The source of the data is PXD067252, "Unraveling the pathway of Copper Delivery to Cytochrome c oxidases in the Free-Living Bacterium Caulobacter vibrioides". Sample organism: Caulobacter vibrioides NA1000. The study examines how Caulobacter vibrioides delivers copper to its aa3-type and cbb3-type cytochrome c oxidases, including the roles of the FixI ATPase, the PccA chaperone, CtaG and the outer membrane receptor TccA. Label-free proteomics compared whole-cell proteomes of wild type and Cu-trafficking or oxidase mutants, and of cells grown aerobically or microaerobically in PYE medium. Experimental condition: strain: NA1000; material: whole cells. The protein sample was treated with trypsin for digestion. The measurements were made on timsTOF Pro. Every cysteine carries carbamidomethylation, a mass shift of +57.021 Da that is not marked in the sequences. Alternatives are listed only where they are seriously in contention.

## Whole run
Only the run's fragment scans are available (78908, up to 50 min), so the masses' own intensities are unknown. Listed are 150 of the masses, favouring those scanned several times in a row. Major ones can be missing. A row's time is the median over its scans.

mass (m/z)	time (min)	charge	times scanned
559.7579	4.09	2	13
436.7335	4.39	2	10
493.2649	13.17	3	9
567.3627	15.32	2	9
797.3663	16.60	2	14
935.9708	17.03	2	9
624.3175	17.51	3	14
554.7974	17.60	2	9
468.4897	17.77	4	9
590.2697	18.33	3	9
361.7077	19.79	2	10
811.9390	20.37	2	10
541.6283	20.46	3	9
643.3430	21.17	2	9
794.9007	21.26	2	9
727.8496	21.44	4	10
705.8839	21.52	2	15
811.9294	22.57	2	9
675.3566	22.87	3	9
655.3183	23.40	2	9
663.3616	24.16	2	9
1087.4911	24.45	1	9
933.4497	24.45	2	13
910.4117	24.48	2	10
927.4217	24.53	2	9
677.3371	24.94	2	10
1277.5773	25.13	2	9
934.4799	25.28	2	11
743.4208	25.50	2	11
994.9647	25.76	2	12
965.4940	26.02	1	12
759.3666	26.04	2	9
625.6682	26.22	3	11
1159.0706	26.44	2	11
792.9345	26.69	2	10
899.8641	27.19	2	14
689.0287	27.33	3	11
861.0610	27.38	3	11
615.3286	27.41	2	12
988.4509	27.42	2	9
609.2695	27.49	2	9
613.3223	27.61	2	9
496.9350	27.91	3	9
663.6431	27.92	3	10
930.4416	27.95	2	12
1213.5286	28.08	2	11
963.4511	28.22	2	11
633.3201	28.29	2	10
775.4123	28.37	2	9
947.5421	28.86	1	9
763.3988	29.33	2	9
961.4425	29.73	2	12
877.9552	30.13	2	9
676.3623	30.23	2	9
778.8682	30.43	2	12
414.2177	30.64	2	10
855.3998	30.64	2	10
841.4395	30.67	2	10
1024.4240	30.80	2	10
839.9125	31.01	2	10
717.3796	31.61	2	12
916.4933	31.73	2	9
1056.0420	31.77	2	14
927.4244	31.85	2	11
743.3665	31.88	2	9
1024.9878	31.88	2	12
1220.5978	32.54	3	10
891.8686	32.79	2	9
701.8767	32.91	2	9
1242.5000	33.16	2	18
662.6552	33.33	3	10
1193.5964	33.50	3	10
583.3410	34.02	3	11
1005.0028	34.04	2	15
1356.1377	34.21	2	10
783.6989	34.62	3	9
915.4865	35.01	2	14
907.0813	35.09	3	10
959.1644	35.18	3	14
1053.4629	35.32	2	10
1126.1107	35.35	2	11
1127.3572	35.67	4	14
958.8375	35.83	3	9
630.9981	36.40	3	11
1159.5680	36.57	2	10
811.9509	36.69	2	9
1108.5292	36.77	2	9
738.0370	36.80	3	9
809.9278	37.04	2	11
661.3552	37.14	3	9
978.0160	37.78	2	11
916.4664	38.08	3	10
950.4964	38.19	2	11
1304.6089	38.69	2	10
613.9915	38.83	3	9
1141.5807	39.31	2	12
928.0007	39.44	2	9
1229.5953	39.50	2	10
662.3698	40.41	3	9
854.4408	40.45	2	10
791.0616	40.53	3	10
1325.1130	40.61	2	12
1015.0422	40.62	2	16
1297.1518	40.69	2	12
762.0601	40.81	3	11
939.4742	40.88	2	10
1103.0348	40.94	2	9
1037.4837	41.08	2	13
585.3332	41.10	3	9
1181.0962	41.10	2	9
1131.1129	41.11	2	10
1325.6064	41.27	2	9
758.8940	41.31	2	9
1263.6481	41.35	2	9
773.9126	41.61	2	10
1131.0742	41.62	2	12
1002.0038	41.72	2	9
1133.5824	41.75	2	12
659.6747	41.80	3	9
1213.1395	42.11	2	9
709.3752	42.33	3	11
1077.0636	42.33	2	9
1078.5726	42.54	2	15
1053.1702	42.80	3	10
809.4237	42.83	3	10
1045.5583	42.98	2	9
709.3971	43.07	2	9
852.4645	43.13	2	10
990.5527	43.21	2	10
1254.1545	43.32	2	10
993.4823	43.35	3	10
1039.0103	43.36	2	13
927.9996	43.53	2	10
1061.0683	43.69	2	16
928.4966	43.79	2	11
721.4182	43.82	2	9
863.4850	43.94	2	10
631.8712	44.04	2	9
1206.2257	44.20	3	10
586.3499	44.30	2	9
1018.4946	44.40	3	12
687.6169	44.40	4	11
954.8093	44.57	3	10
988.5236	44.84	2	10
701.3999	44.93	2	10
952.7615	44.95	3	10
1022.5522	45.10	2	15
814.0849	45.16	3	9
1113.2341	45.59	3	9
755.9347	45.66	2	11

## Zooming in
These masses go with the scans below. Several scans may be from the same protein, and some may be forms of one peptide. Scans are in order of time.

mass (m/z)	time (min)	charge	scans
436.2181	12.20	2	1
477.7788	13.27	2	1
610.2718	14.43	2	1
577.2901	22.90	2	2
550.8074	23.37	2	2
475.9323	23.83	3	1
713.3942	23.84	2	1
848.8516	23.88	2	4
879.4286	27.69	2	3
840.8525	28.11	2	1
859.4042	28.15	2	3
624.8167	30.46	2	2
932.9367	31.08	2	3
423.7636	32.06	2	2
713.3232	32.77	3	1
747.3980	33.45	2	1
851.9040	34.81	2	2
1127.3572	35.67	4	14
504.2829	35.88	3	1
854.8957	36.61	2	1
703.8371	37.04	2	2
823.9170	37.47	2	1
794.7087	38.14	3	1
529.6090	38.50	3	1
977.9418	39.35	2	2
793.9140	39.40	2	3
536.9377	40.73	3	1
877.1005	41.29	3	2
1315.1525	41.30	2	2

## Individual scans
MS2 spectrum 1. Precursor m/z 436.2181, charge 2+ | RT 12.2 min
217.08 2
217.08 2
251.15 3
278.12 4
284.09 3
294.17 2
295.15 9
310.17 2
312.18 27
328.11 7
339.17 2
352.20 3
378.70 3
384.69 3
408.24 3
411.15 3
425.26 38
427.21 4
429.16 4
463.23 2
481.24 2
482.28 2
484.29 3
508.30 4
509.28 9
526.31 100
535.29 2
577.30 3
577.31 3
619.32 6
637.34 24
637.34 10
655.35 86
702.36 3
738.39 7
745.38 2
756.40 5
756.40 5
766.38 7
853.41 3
Assigned peaks: y2 at 312.18 | y3 at 425.26 | y4 at 526.31 | y5 at 655.35 | y6 at 756.40 | y6^2 at 378.70 | b2 at 217.08 | y2-18 at 294.17 | y2-17 at 295.15 | y3-17 at 408.24 | y4-18 at 508.30 | y4-17 at 509.28 | y5-18 at 637.34 | y6-18 at 738.39 | b3-18 at 328.11 | b4-18 at 429.16 | precursor-18^2 at 427.21 | internal-LH at 251.15 | internal-TLH at 352.20 | internal-ETLH at 481.24
Candidate peptides:
1) DTETLHR, very strong
Source protein: Methyltransferase (CCNA_01415, A0A0H3C813)

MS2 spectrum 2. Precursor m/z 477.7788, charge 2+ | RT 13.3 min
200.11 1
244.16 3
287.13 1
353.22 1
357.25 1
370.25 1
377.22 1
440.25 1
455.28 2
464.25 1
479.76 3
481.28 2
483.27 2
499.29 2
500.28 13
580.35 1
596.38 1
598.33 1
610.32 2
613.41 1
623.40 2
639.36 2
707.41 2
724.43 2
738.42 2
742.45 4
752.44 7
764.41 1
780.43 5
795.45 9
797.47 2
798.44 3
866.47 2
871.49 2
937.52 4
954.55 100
Assigned peaks: y4 at 500.28 | b5 at 455.28 | b8 at 780.43 | y2-17 at 287.13 | y5-17 at 639.36 | y6-17 at 738.42 | y7-17 at 795.45 | y8-17 at 866.47 | a8 at 752.44 | precursor at 954.55
Candidate peptides:
1) AAGVRPVER, strong
Source protein: Circularly permuted ATP-grasp type 2 protein (CCNA_01674, A0A0H3C758)

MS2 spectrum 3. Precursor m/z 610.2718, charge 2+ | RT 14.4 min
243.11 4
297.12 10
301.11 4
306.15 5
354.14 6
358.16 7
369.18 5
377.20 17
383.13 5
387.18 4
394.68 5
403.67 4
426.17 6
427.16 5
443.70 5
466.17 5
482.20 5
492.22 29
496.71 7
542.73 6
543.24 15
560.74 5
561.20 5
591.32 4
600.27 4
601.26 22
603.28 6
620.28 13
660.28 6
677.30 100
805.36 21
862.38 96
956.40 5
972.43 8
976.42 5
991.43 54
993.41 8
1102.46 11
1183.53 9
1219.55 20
Assigned peaks: y2 at 306.15 | y3 at 377.20 | y4 at 492.22 | y5 at 620.28 | y6 at 677.30 | y7 at 805.36 | y8 at 862.38 | y9 at 991.43 | y10^2 at 560.74 | b3 at 358.16 | b5 at 543.24 | b6 at 600.27 | y6-17 at 660.28 | y10-18 at 1102.46 | precursor-18^2 at 601.26 | internal-GQG at 243.11
Candidate peptides:
1) VEEGQGQDAMR, very strong
Source protein: DUF2855 domain-containing protein (CCNA_03186, A0A0H3CCH5)

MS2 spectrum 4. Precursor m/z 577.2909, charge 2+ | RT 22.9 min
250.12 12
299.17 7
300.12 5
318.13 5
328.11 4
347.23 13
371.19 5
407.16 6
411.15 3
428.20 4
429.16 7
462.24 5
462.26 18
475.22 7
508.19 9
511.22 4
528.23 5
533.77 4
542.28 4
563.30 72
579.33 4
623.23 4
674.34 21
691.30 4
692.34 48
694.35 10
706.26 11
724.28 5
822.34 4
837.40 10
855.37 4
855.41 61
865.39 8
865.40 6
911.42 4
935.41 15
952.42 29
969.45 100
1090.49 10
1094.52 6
Assigned peaks: y3 at 347.23 | y4 at 462.26 | y5 at 563.30 | y6 at 692.34 | y7 at 855.41 | y7^2 at 428.20 | y8 at 969.45 | b3 at 299.17 | b4 at 462.24 | y6-18 at 674.34 | y7-18 at 837.40 | y8-17 at 952.42 | internal-TDT-18 at 300.12 | internal-TDT at 318.13 | internal-NYE at 407.16
Candidate peptides:
1) ALNYETDTVK, very strong
Source protein: DNA polymerase III subunit gamma/tau (dnaX, A0A0H3C6E2)

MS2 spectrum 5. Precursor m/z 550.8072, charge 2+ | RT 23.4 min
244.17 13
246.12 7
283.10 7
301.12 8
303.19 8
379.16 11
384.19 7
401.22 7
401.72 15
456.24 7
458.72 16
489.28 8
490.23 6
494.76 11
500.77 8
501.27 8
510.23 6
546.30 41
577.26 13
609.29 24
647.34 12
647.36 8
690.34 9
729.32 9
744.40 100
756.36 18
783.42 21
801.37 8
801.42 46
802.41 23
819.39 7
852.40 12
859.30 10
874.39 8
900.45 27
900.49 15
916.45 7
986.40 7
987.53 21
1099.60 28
Assigned peaks: y5 at 489.28 | y6 at 546.30 | y7 at 647.34 | y8 at 744.40 | y9 at 801.42 | y9^2 at 401.22 | y10 at 900.49 | y11 at 987.53 | y9-18 at 783.42
Candidate peptides:
1) ISVGPTGGSAVR, very strong
Source protein: Aminotransferase domain protein (CCNA_02496, A0A0H3CAN4)

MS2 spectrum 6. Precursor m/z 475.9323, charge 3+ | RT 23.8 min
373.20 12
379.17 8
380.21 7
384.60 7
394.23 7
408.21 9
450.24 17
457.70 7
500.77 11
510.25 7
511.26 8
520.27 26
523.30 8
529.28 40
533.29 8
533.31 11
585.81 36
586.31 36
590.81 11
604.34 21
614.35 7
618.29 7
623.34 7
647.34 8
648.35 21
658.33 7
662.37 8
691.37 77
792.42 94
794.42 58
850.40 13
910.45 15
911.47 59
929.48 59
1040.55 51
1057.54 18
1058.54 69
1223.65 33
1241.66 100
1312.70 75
Assigned peaks: y5 at 533.31 | y6 at 604.34 | y7 at 691.37 | y8 at 792.42 | y9 at 929.48 | y10^2 at 500.77 | y11 at 1057.54 | y11^2 at 529.28 | y12^2 at 585.81 | y13 at 1241.66 | y14 at 1312.70 | y9-18 at 911.47 | y11-18^2 at 520.27 | y13-18 at 1223.65 | y14-17^2 at 648.35 | y12^2 M+1 at 586.31
Candidate peptides:
1) LAAIGAHTSAGTLSR, very strong
Source protein: DNA polymerase III subunit gamma/tau (dnaX, A0A0H3C6E2)

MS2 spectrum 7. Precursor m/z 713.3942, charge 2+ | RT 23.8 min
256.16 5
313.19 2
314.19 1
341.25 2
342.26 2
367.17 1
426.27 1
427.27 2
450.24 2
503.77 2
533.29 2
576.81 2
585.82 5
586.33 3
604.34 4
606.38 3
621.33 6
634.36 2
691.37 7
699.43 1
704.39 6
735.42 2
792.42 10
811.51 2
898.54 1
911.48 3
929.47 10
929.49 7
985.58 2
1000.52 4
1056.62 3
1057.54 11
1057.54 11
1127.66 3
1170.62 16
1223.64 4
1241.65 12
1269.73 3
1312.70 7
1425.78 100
Same neutral mass as scan 6, in a different charge state and at about the same time. Recurring here: scan 6's y6, y7, y8, y9, y11, y12^2, y13 and y14.
Assigned peaks: y5 at 533.29 | y6 at 604.34 | y7 at 691.37 | y8 at 792.42 | y9 at 929.47 | y10 at 1000.52 | y11 at 1057.54 | y12 at 1170.62 | y12^2 at 585.82 | y13 at 1241.65 | y13^2 at 621.33 | y14 at 1312.70 | b3 at 256.16 | b5 at 426.27 | b7 at 634.36 | b8 at 735.42 | y6-18 at 586.33 | y9-18 at 911.48 | y12-18^2 at 576.81 | y13-18 at 1223.64 | precursor-18^2 at 704.39 | precursor at 1425.78 | internal-AAIG at 313.19 | internal-GAHT at 367.17
Candidate peptides:
1) LAAIGAHTSAGTLSR, very strong
Source protein: DNA polymerase III subunit gamma/tau (dnaX, A0A0H3C6E2)

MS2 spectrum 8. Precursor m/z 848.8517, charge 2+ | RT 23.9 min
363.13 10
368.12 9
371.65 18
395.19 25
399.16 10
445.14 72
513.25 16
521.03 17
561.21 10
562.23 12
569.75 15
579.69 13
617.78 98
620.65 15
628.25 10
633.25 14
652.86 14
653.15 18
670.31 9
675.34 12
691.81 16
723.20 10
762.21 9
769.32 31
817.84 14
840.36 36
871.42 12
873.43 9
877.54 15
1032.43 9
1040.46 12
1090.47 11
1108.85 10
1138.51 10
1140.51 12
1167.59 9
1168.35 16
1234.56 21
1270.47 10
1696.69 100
Assigned peaks: y6 at 769.32 | y7 at 840.36 | y9 at 1040.46 | y11 at 1234.56 | y11^2 at 617.78 | b4-18 at 445.14 | b12-18 at 1270.47
Candidate peptides:
1) EGEM[+15.9949]PPEAACAEAYR, strong
Source protein: Regulator of CtrA degradation RcdA (rcdA, A0A0H3CD07)

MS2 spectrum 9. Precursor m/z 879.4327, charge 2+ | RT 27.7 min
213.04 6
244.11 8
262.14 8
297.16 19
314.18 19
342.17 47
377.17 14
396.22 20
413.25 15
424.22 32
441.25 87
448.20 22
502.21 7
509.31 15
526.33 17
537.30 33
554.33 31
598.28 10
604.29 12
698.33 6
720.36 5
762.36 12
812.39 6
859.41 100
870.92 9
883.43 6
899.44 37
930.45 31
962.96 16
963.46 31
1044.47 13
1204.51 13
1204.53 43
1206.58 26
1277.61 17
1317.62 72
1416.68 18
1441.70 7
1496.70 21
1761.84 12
Assigned peaks: y2 at 262.14 | y3 at 377.17 | y4 at 448.20 | y6 at 604.29 | y8 at 762.36 | y9 at 859.41 | y10 at 930.45 | y12 at 1204.53 | y13 at 1317.62 | y14 at 1416.68 | b4 at 342.17 | b5 at 441.25 | b6 at 554.33 | b9 at 899.44 | b16 at 1496.70 | b5-17 at 424.22 | b6-17 at 537.30 | a4 at 314.18 | a5 at 413.25 | a6 at 526.33 | precursor-17^2 at 870.92
Candidate peptides:
1) AGNVVICNAPGTGVADDK, very strong
Source protein: Circularly permuted ATP-grasp type 2 protein (CCNA_01674, A0A0H3C758)

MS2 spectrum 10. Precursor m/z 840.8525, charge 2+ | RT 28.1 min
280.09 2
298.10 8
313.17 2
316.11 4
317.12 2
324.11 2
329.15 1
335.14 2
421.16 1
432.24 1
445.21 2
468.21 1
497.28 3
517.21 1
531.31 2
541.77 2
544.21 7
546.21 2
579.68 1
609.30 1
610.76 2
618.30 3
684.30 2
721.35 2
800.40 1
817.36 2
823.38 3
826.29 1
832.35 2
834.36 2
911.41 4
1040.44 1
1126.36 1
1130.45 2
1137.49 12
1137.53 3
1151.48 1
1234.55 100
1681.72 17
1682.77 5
Assigned peaks: y5 at 609.30 | y8 at 911.41 | y9 at 1040.44 | y10 at 1137.49 | y11 at 1234.55 | b3 at 316.11 | b5 at 544.21 | b3-18 at 298.10 | precursor-17^2 at 832.35
Candidate peptides:
1) EGEMPPEAACAEAYR, strong
Source protein: Regulator of CtrA degradation RcdA (rcdA, A0A0H3CD07)

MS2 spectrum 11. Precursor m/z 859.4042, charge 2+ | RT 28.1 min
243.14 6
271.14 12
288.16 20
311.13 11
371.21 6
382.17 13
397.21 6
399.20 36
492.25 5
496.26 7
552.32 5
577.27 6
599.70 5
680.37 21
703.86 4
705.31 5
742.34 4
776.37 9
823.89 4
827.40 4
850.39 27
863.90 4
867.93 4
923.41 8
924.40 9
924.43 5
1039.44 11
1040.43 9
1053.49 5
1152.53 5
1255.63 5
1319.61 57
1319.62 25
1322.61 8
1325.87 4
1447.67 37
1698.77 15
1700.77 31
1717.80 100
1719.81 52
Assigned peaks: y7 at 776.37 | y8 at 923.41 | y12 at 1319.61 | y13 at 1447.67 | y16^2 at 823.89 | b4 at 271.14 | b5 at 399.20 | b6 at 496.26 | b8 at 680.37 | b5-17 at 382.17 | b10-18 at 924.43 | a4 at 243.14 | precursor-64^2 at 827.40 | precursor-18^2 at 850.39 | precursor at 1717.80 | y8 M+1 at 924.40
Candidate peptides:
1) AGAAQPAIDM[+15.9949]GVEMNAR, strong
Source protein: Protein-export protein SecB (secB, B8GW20)

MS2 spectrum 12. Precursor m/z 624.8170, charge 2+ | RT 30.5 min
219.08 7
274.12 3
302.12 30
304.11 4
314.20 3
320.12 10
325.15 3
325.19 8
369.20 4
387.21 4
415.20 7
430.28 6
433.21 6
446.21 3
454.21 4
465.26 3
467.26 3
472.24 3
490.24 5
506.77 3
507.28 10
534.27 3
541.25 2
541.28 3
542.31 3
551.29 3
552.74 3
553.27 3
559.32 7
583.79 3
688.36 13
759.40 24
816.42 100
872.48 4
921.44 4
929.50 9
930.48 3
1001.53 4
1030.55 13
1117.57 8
Assigned peaks: y4 at 430.28 | y5 at 559.32 | y6 at 688.36 | y7 at 759.40 | y8 at 816.42 | y9 at 929.50 | y9^2 at 465.26 | y10 at 1030.55 | y11 at 1117.57 | b2 at 219.08 | b3 at 320.12 | b4 at 433.21 | b5 at 490.24 | y10-18^2 at 506.77 | b3-18 at 302.12 | b4-18 at 415.20
Candidate peptides:
1) MSTLGAEELAAR, very strong
Source protein: Circularly permuted ATP-grasp type 2 protein (CCNA_01674, A0A0H3C758)

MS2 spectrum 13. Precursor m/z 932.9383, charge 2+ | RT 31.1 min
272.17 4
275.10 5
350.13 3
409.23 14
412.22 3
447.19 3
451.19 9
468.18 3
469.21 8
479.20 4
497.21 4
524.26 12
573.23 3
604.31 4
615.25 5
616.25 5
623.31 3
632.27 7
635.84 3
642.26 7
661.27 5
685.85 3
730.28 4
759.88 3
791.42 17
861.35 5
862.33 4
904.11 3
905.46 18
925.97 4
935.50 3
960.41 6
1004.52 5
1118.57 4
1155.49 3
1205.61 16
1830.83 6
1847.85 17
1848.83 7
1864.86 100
Assigned peaks: y2 at 272.17 | y3 at 409.23 | y4 at 524.26 | y7 at 791.42 | y8 at 905.46 | y9 at 1004.52 | y10 at 1118.57 | y11 at 1205.61 | b3 at 350.13 | b4 at 497.21 | b7 at 861.35 | b8 at 960.41 | b2-18 at 275.10 | b5-18 at 642.26 | precursor at 1864.86
Candidate peptides:
1) EYGFYSNVNPAVDHPR, very strong
Source protein: Protein-methionine-sulfoxide reductase catalytic subunit MsrP (msrP, Q9A4T2)

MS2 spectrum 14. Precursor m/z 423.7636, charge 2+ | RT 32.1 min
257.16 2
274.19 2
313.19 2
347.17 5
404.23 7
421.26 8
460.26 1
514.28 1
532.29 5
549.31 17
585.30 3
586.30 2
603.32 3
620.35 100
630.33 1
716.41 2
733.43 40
Assigned peaks: y2 at 274.19 | y3 at 421.26 | y4 at 549.31 | y5 at 620.35 | y6 at 733.43 | y2-17 at 257.16 | y3-17 at 404.23 | y4-17 at 532.29 | y5-17 at 603.32 | y6-17 at 716.41 | internal-LAQ at 313.19 | internal-AQF at 347.17 | internal-LAQF at 460.26
Candidate peptides:
1) ILAQFVR, very strong
Source protein: Protein-export protein SecB (secB, B8GW20)

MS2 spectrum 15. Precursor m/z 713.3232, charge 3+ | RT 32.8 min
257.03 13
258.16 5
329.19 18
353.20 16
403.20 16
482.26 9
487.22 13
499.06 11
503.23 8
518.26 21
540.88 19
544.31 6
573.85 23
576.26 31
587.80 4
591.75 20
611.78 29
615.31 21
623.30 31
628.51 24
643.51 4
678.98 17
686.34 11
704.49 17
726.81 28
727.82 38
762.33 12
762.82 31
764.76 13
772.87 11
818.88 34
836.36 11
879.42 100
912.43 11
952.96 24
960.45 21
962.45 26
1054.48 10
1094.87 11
Assigned peaks: y11 at 1054.48 | y12^2 at 576.26 | y13^2 at 611.78 | y15^2 at 726.81 | y16^2 at 762.33 | y17^2 at 818.88 | b5 at 615.31 | b6 at 686.34 | y9-17 at 836.36
Candidate peptides:
1) DTWVLADDAPSNGN[+0.9840]GHGSARP, weak
2) DTWVLADDAPSN[+0.9840]GNGHGSARP, very weak
Localization is not certain.
Source protein: Circularly permuted ATP-grasp type 2 protein (CCNA_01674, A0A0H3C758), if the peptide is right

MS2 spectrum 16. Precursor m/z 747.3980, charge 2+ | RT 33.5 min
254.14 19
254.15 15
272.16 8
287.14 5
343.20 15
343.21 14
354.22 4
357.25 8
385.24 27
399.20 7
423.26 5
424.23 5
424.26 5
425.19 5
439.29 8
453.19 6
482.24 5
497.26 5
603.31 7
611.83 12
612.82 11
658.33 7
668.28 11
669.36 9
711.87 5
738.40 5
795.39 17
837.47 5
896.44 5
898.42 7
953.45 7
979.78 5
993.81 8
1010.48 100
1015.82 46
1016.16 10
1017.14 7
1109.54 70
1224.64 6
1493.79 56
Assigned peaks: y3 at 343.21 | y5 at 658.33 | y6 at 795.39 | y7 at 896.44 | y8 at 953.45 | y9 at 1010.48 | y10 at 1109.54 | y13^2 at 711.87 | b3 at 272.16 | b4 at 385.24 | y11-17^2 at 603.31 | b3-18 at 254.15 | precursor-18^2 at 738.40 | precursor at 1493.79 | internal-THW at 425.19 | internal-HWE at 453.19
Candidate peptides:
1) ASILVGGTHWEAPR, very strong
Source protein: DUF2855 domain-containing protein (CCNA_03186, A0A0H3CCH5)

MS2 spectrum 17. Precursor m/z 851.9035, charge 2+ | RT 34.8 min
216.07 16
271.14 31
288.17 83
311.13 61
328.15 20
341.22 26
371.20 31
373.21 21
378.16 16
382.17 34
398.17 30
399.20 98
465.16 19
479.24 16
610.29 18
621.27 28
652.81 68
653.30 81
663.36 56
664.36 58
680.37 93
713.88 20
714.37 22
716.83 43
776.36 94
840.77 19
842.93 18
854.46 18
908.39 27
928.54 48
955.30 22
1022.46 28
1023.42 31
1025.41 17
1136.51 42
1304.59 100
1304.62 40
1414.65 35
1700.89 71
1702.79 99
Compared with scan 11, the neutral mass is about 15.00 Da lighter. Recurring here: that scan's b4, b5 and b8. Shifted by that mass: that scan's y8 to 908.39, y12 to 1304.59.
Assigned peaks: y5 at 621.27 | y8 at 908.39 | y9 at 1023.42 | y10 at 1136.51 | y12 at 1304.59 | y12^2 at 652.81 | y13^2 at 716.83 | b4 at 271.14 | b5 at 399.20 | b8 at 680.37 | y13-18 at 1414.65 | b5-17 at 382.17 | b8-17 at 663.36 | a5 at 371.20 | precursor at 1702.79
Candidate peptides:
1) AGAAQPAIDMGVEMN[+0.9840]AR, weak
Source protein: Protein-export protein SecB (secB, B8GW20), if the peptide is right

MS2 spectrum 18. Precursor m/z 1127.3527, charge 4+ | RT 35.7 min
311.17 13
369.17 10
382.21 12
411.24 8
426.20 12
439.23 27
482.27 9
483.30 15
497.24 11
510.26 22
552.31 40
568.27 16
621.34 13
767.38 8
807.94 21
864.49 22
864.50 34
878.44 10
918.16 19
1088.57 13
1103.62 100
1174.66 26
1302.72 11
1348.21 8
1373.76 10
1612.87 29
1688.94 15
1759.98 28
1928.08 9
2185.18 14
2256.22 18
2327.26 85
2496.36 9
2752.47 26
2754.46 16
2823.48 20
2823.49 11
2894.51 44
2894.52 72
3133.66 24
Assigned peaks: -
Candidate peptides: no confident match

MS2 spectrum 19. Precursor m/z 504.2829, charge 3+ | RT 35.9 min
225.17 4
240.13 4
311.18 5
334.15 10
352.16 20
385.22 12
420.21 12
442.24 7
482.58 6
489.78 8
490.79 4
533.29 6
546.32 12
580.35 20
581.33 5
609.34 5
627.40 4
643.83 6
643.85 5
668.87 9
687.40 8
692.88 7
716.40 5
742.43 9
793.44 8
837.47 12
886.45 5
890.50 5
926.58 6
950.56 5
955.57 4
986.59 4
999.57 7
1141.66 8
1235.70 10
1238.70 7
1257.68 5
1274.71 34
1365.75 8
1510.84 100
Assigned peaks: y4 at 420.21 | y5 at 533.29 | y7 at 793.44 | y8 at 890.50 | y10^2 at 580.35 | y11 at 1274.71 | y12^2 at 687.40 | b3 at 352.16 | b5^2 at 311.18 | b8^2 at 489.78 | b9^2 at 546.32 | b11 at 1235.70 | y10-18 at 1141.66 | y11-17 at 1257.68 | b3-18 at 334.15 | b10-17^2 at 581.33 | b11-18^2 at 609.34 | precursor at 1510.84 | internal-DLR at 385.22
Candidate peptides:
1) HVDLRPFILSGEK, very strong
Source protein: Circularly permuted ATP-grasp type 2 protein (CCNA_01674, A0A0H3C758)

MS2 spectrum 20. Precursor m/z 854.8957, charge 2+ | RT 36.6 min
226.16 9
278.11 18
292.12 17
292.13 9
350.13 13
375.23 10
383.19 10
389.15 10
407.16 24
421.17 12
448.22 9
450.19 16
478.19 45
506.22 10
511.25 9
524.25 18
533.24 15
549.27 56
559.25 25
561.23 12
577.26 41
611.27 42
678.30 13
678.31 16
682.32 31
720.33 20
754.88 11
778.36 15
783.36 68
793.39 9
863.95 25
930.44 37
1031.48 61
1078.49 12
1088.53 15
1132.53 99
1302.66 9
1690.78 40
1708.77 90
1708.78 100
Assigned peaks: y4 at 524.25 | y5 at 611.27 | y6 at 682.32 | y7 at 783.36 | y8 at 930.44 | y9 at 1031.48 | y10 at 1132.53 | y12 at 1302.66 | b3 at 278.11 | b4 at 407.16 | b5 at 478.19 | b6 at 577.26 | b7 at 678.31 | b4-18 at 389.15 | b6-18 at 559.25 | a6 at 549.27 | precursor at 1708.78 | internal-YGE at 350.13 | internal-YGEA at 421.17
Candidate peptides:
1) GYGEAVTTFTASDFSR, very strong
Source protein: Aminotransferase domain protein (CCNA_02496, A0A0H3CAN4)

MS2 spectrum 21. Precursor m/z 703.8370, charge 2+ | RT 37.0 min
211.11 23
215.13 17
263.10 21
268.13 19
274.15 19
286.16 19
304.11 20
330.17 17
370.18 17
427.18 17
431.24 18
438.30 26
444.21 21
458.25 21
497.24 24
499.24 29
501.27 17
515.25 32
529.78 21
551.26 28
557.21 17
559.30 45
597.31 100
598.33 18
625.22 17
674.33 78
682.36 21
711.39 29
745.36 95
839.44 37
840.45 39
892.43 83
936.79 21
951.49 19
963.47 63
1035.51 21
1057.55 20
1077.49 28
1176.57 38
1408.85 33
Assigned peaks: y3 at 458.25 | y4 at 559.30 | y5 at 674.33 | y6 at 745.36 | y7 at 892.43 | y8 at 963.47 | y9 at 1077.49 | y10 at 1176.57 | b3 at 330.17 | b4 at 444.21 | b5 at 515.25 | b4-17 at 427.18 | b5-18 at 497.24
Candidate peptides:
1) TEVNAFADTPWR, very strong
Source protein: Regulator of CtrA degradation RcdA (rcdA, A0A0H3CD07)

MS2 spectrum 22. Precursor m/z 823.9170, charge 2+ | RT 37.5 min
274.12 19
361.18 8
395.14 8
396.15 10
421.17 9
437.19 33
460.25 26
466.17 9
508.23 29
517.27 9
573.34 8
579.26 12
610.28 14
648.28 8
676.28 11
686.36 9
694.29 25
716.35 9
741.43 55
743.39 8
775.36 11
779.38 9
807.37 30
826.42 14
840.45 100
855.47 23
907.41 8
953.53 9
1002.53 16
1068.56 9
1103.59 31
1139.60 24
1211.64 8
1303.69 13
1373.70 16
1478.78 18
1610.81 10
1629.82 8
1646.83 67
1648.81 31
Assigned peaks: y7 at 743.39 | y8 at 840.45 | y9 at 953.53 | y10 at 1068.56 | y11 at 1139.60 | y13 at 1373.70 | b2 at 274.12 | b3 at 437.19 | b4 at 508.23 | b5 at 579.26 | b6 at 694.29 | b7 at 807.37 | b6-18 at 676.28 | a7 at 779.38 | internal-CYA at 395.14 | internal-YAAD at 421.17 | internal-CYAA at 466.17
Candidate peptides:
1) LCYAADLPGPEEALK, strong
Source protein: DNA polymerase III subunit gamma/tau (dnaX, A0A0H3C6E2)
Probable second peptide in the scan: EGSASLTFNPALGVER, charge 2, m/z 824.42; its peaks: y4 at 460.25 | y5 at 573.34 | y7 at 741.43 | y8 at 855.47 | b9 at 907.41 | y9 at 1002.53 | y10 at 1103.59 | y12 at 1303.69

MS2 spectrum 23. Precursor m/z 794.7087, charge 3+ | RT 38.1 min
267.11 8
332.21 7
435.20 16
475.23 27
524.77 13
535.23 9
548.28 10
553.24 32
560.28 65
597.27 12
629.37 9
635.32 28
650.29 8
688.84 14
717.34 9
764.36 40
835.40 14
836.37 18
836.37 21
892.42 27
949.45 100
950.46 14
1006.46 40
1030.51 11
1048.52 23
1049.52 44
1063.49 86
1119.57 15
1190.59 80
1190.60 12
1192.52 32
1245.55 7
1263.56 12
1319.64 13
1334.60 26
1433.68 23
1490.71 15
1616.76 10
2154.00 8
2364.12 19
Assigned peaks: y3 at 435.20 | y4 at 548.28 | y5 at 635.32 | y6 at 764.36 | y7 at 835.40 | y8 at 892.42 | y10 at 1006.46 | y11 at 1063.49 | y12 at 1192.52 | y13 at 1263.56 | y14 at 1334.60 | b2 at 267.11 | b5 at 553.24 | b6 at 650.29 | b7 at 836.37 | b8 at 949.45 | b8^2 at 475.23 | b9 at 1048.52 | b9^2 at 524.77 | b10 at 1119.57 | b10^2 at 560.28 | b11 at 1190.59 | b12 at 1319.64 | b13^2 at 688.84 | b14 at 1433.68 | b14^2 at 717.34 | b15 at 1490.71 | y13-18 at 1245.55 | y21-18^2 at 1049.52 | b5-18 at 535.23 | b9-18 at 1030.51
Candidate peptides:
1) EHTGQPWLVAAEGGGGAESLMER, very strong
Source protein: DNA polymerase III subunit gamma/tau (dnaX, A0A0H3C6E2)

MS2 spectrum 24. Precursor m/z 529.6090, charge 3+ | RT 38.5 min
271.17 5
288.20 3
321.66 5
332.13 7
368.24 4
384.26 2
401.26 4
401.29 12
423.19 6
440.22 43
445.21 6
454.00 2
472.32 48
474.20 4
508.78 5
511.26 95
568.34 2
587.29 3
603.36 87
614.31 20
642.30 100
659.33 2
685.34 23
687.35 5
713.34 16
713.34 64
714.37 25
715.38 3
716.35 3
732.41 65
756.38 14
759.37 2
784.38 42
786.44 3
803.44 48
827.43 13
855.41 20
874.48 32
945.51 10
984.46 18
Assigned peaks: y2 at 288.20 | y3 at 401.29 | y4 at 472.32 | y5 at 603.36 | y6 at 732.41 | y7 at 803.44 | y8 at 874.48 | y9 at 945.51 | b4 at 440.22 | b5 at 511.26 | b6 at 642.30 | b6^2 at 321.66 | b7 at 713.34 | b8 at 784.38 | b9 at 855.41 | b10 at 984.46 | y2-17 at 271.17 | y3-17 at 384.26 | y6-17 at 715.38 | b4-17 at 423.19 | a7 at 685.34 | a8 at 756.38 | internal-AEM at 332.13 | internal-EMAL at 445.21
Candidate peptides:
1) RAPDAMAAAEMALIR, very strong
Source protein: DNA polymerase III subunit gamma/tau (dnaX, A0A0H3C6E2)

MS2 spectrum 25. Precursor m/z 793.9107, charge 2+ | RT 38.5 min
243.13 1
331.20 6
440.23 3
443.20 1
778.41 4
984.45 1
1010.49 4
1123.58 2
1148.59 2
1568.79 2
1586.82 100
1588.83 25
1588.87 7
Assigned peaks: b4 at 440.23 | b10 at 984.45 | precursor at 1586.82
Candidate peptides:
1) RAPDAMAAAEMALIR, weak
Source protein: DNA polymerase III subunit gamma/tau (dnaX, A0A0H3C6E2), if the peptide is right
Probable second peptide in the scan: IESMITMGGYGLPSK, charge 2, m/z 792.39; its peaks: b2 at 243.13 | y3 at 331.20 | y8 at 778.41 | y10 at 1010.49 | y11 at 1123.58

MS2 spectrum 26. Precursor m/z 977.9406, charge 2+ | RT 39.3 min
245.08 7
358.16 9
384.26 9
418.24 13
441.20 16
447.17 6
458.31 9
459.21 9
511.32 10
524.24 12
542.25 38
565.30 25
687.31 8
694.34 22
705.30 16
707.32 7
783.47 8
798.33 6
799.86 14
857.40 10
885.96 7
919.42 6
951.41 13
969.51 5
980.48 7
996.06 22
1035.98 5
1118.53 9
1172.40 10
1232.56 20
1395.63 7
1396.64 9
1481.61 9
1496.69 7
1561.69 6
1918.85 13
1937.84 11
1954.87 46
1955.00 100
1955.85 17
Assigned peaks: y4 at 418.24 | y5 at 565.30 | y6 at 694.34 | y7 at 857.40 | y9 at 1118.53 | y10 at 1232.56 | y11 at 1395.63 | y12 at 1496.69 | b2 at 245.08 | b3 at 358.16 | b4 at 459.21 | b8 at 951.41 | b4-18 at 441.20 | b5-18 at 542.25 | b6-18 at 705.30 | precursor at 1954.87 | y11 M+1 at 1396.64
Candidate peptides:
1) EDITTYNNFYEFGVDK, very strong
Source protein: Protein-methionine-sulfoxide reductase catalytic subunit MsrP (msrP, Q9A4T2)

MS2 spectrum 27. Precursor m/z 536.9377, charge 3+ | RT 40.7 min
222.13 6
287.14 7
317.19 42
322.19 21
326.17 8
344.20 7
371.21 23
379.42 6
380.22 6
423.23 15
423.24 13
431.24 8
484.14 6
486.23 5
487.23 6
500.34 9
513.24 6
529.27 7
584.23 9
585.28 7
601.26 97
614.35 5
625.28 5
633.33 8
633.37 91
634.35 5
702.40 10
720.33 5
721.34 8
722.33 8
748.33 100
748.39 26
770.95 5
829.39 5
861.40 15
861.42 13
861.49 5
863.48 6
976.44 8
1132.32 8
Assigned peaks: y2 at 322.19 | y3 at 423.24 | y5 at 633.37 | y5^2 at 317.19 | y6 at 748.39 | y7 at 861.49 | y7^2 at 431.24 | b4 at 486.23 | b5 at 601.26 | b6 at 748.33 | b7 at 861.40 | b8 at 976.44 | b5-17 at 584.23 | b10-17^2 at 585.28
Candidate peptides:
1) RVDDDFIDPLTFR, very strong
Source protein: Circularly permuted ATP-grasp type 2 protein (CCNA_01674, A0A0H3C758)

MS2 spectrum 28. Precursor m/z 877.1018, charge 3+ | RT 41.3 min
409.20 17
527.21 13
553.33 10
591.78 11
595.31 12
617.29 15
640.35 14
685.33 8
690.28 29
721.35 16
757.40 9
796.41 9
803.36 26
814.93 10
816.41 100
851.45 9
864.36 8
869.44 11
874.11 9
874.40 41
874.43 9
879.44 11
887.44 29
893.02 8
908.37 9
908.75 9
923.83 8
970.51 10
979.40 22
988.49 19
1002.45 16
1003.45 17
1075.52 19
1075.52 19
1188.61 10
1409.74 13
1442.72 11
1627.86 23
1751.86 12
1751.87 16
Assigned peaks: y7 at 816.41 | y8 at 887.44 | y9 at 988.49 | y10 at 1075.52 | y11 at 1188.61 | y15 at 1627.86 | y18^2 at 970.51 | b5 at 527.21 | b6 at 690.28 | b7 at 803.36 | b8 at 874.40 | b9 at 1002.45 | y8-18 at 869.44 | y14-17^2 at 757.40 | internal-PTIQL at 553.33 | internal-PENYI at 617.29 | b9 M+1 at 1003.45
Candidate peptides:
1) ADPENYIAQPTIQLSTAPCLVDGR, strong
Source protein: Circularly permuted ATP-grasp type 2 protein (CCNA_01674, A0A0H3C758)

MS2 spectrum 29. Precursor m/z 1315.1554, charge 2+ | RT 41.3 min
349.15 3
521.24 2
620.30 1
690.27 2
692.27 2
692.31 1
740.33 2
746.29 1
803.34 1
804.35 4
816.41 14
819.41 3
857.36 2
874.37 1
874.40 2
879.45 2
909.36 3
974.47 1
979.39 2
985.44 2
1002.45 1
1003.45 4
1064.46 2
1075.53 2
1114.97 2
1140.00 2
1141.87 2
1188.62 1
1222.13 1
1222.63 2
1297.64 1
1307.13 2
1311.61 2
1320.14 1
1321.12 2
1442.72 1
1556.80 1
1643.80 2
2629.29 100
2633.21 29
Same neutral mass as scan 28, at another charge and at about the same time. Shared peaks include that scan's b6, b8, b9, y7, y10 and y11.
Assigned peaks: y7 at 816.41 | y10 at 1075.53 | y11 at 1188.62 | y22^2 at 1222.13 | b6 at 690.27 | b8 at 874.40 | b9 at 1002.45 | b8-17 at 857.36 | b9-17 at 985.44 | precursor at 2629.29 | y22^2 M+1 at 1222.63
Candidate peptides:
1) ADPENYIAQPTIQLSTAPCLVDGR, strong
Source protein: Circularly permuted ATP-grasp type 2 protein (CCNA_01674, A0A0H3C758)

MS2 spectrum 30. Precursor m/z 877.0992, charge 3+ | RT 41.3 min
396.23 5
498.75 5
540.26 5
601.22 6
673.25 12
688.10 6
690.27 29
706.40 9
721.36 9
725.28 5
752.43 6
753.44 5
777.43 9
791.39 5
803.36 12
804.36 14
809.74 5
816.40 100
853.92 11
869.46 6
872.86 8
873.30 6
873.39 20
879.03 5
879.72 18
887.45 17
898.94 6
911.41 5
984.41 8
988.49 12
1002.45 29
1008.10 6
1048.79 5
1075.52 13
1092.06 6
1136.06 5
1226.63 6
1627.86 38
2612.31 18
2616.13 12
The same precursor as scan 28 and at about the same time. Shared peaks include that scan's b6, b7, b9, y7, y8, y9, y10 and y15.
Assigned peaks: y7 at 816.40 | y8 at 887.45 | y9 at 988.49 | y10 at 1075.52 | y15 at 1627.86 | b6 at 690.27 | b7 at 803.36 | b9 at 1002.45 | y16-18^2 at 869.46 | b6-17 at 673.25
Candidate peptides:
1) ADPENYIAQPTIQLSTAPCLVDGR, strong
Source protein: Circularly permuted ATP-grasp type 2 protein (CCNA_01674, A0A0H3C758)

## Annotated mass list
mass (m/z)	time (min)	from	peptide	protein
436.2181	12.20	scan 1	DTETLHR	Methyltransferase (A0A0H3C813)
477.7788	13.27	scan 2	AAGVRPVER	Circularly permuted ATP-grasp type 2 protein (A0A0H3C758)
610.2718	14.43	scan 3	VEEGQGQDAMR	DUF2855 domain-containing protein (A0A0H3CCH5)
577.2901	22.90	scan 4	ALNYETDTVK	dnaX
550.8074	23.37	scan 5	ISVGPTGGSAVR	Aminotransferase domain protein (A0A0H3CAN4)
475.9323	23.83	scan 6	LAAIGAHTSAGTLSR	dnaX
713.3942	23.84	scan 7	LAAIGAHTSAGTLSR	dnaX
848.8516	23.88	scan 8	EGEM[+15.9949]PPEAACAEAYR	rcdA
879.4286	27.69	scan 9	AGNVVICNAPGTGVADDK	Circularly permuted ATP-grasp type 2 protein (A0A0H3C758)
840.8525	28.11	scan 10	EGEMPPEAACAEAYR	rcdA
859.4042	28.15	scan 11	AGAAQPAIDM[+15.9949]GVEMNAR	secB
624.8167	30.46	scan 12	MSTLGAEELAAR	Circularly permuted ATP-grasp type 2 protein (A0A0H3C758)
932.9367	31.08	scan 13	EYGFYSNVNPAVDHPR	msrP
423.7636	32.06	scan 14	ILAQFVR	secB
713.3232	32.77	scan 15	DTWVLADDAPSNGN[+0.9840]GHGSARP (only a guess)	Circularly permuted ATP-grasp type 2 protein (A0A0H3C758), if the peptide is right
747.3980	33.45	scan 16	ASILVGGTHWEAPR	DUF2855 domain-containing protein (A0A0H3CCH5)
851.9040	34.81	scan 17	AGAAQPAIDMGVEMN[+0.9840]AR (uncertain)	secB, if the peptide is right
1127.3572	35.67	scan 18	not assigned	-
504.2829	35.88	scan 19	HVDLRPFILSGEK	Circularly permuted ATP-grasp type 2 protein (A0A0H3C758)
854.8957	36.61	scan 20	GYGEAVTTFTASDFSR	Aminotransferase domain protein (A0A0H3CAN4)
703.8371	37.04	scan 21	TEVNAFADTPWR	rcdA
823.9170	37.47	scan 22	LCYAADLPGPEEALK	dnaX
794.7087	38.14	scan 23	EHTGQPWLVAAEGGGGAESLMER	dnaX
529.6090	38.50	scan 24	RAPDAMAAAEMALIR	dnaX
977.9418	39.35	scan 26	EDITTYNNFYEFGVDK	msrP
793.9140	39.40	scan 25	RAPDAMAAAEMALIR (uncertain)	dnaX, if the peptide is right
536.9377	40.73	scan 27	RVDDDFIDPLTFR	Circularly permuted ATP-grasp type 2 protein (A0A0H3C758)
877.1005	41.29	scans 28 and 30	ADPENYIAQPTIQLSTAPCLVDGR	Circularly permuted ATP-grasp type 2 protein (A0A0H3C758)
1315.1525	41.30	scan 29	ADPENYIAQPTIQLSTAPCLVDGR	Circularly permuted ATP-grasp type 2 protein (A0A0H3C758)

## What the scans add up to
- Scans 2, 9, 12, 19, 27, 28, 29 and 30: 6 peptides of Circularly permuted ATP-grasp type 2 protein (CCNA_01674, A0A0H3C758). These scans cover residues 48-59, 208-216, 294-306, 322-339, 416-439 and 444-456 of its 506 residues. Scan 15 may belong here too.
- Scans 3 and 16: 2 peptides of DUF2855 domain-containing protein (CCNA_03186, A0A0H3CCH5). These scans cover residues 275-288 and 340-350 of its 371 residues.
- Scans 4, 6, 7, 22, 23 and 24: 5 peptides of DNA polymerase III subunit gamma/tau (dnaX, A0A0H3C6E2). These scans cover residues 114-123, 372-386, 400-429 and 535-557 of its 608 residues. Scan 25 may belong here too.
- Scans 5 and 20: 2 peptides of Aminotransferase domain protein (CCNA_02496, A0A0H3CAN4). These scans cover residues 255-266 and 409-424 of its 524 residues.
- Scans 8, 10 and 21: 2 peptides of Regulator of CtrA degradation RcdA (rcdA, A0A0H3CD07). These scans cover residues 2-13 and 89-103 of its 169 residues.
- Scans 11 and 14: 2 peptides of Protein-export protein SecB (secB, B8GW20). These scans cover residues 23-29 and 44-60 of its 163 residues. Scan 17 may belong here too.
- Scans 13 and 26: 2 peptides of Protein-methionine-sulfoxide reductase catalytic subunit MsrP (msrP, Q9A4T2). These scans cover residues 63-78 and 251-266 of its 306 residues.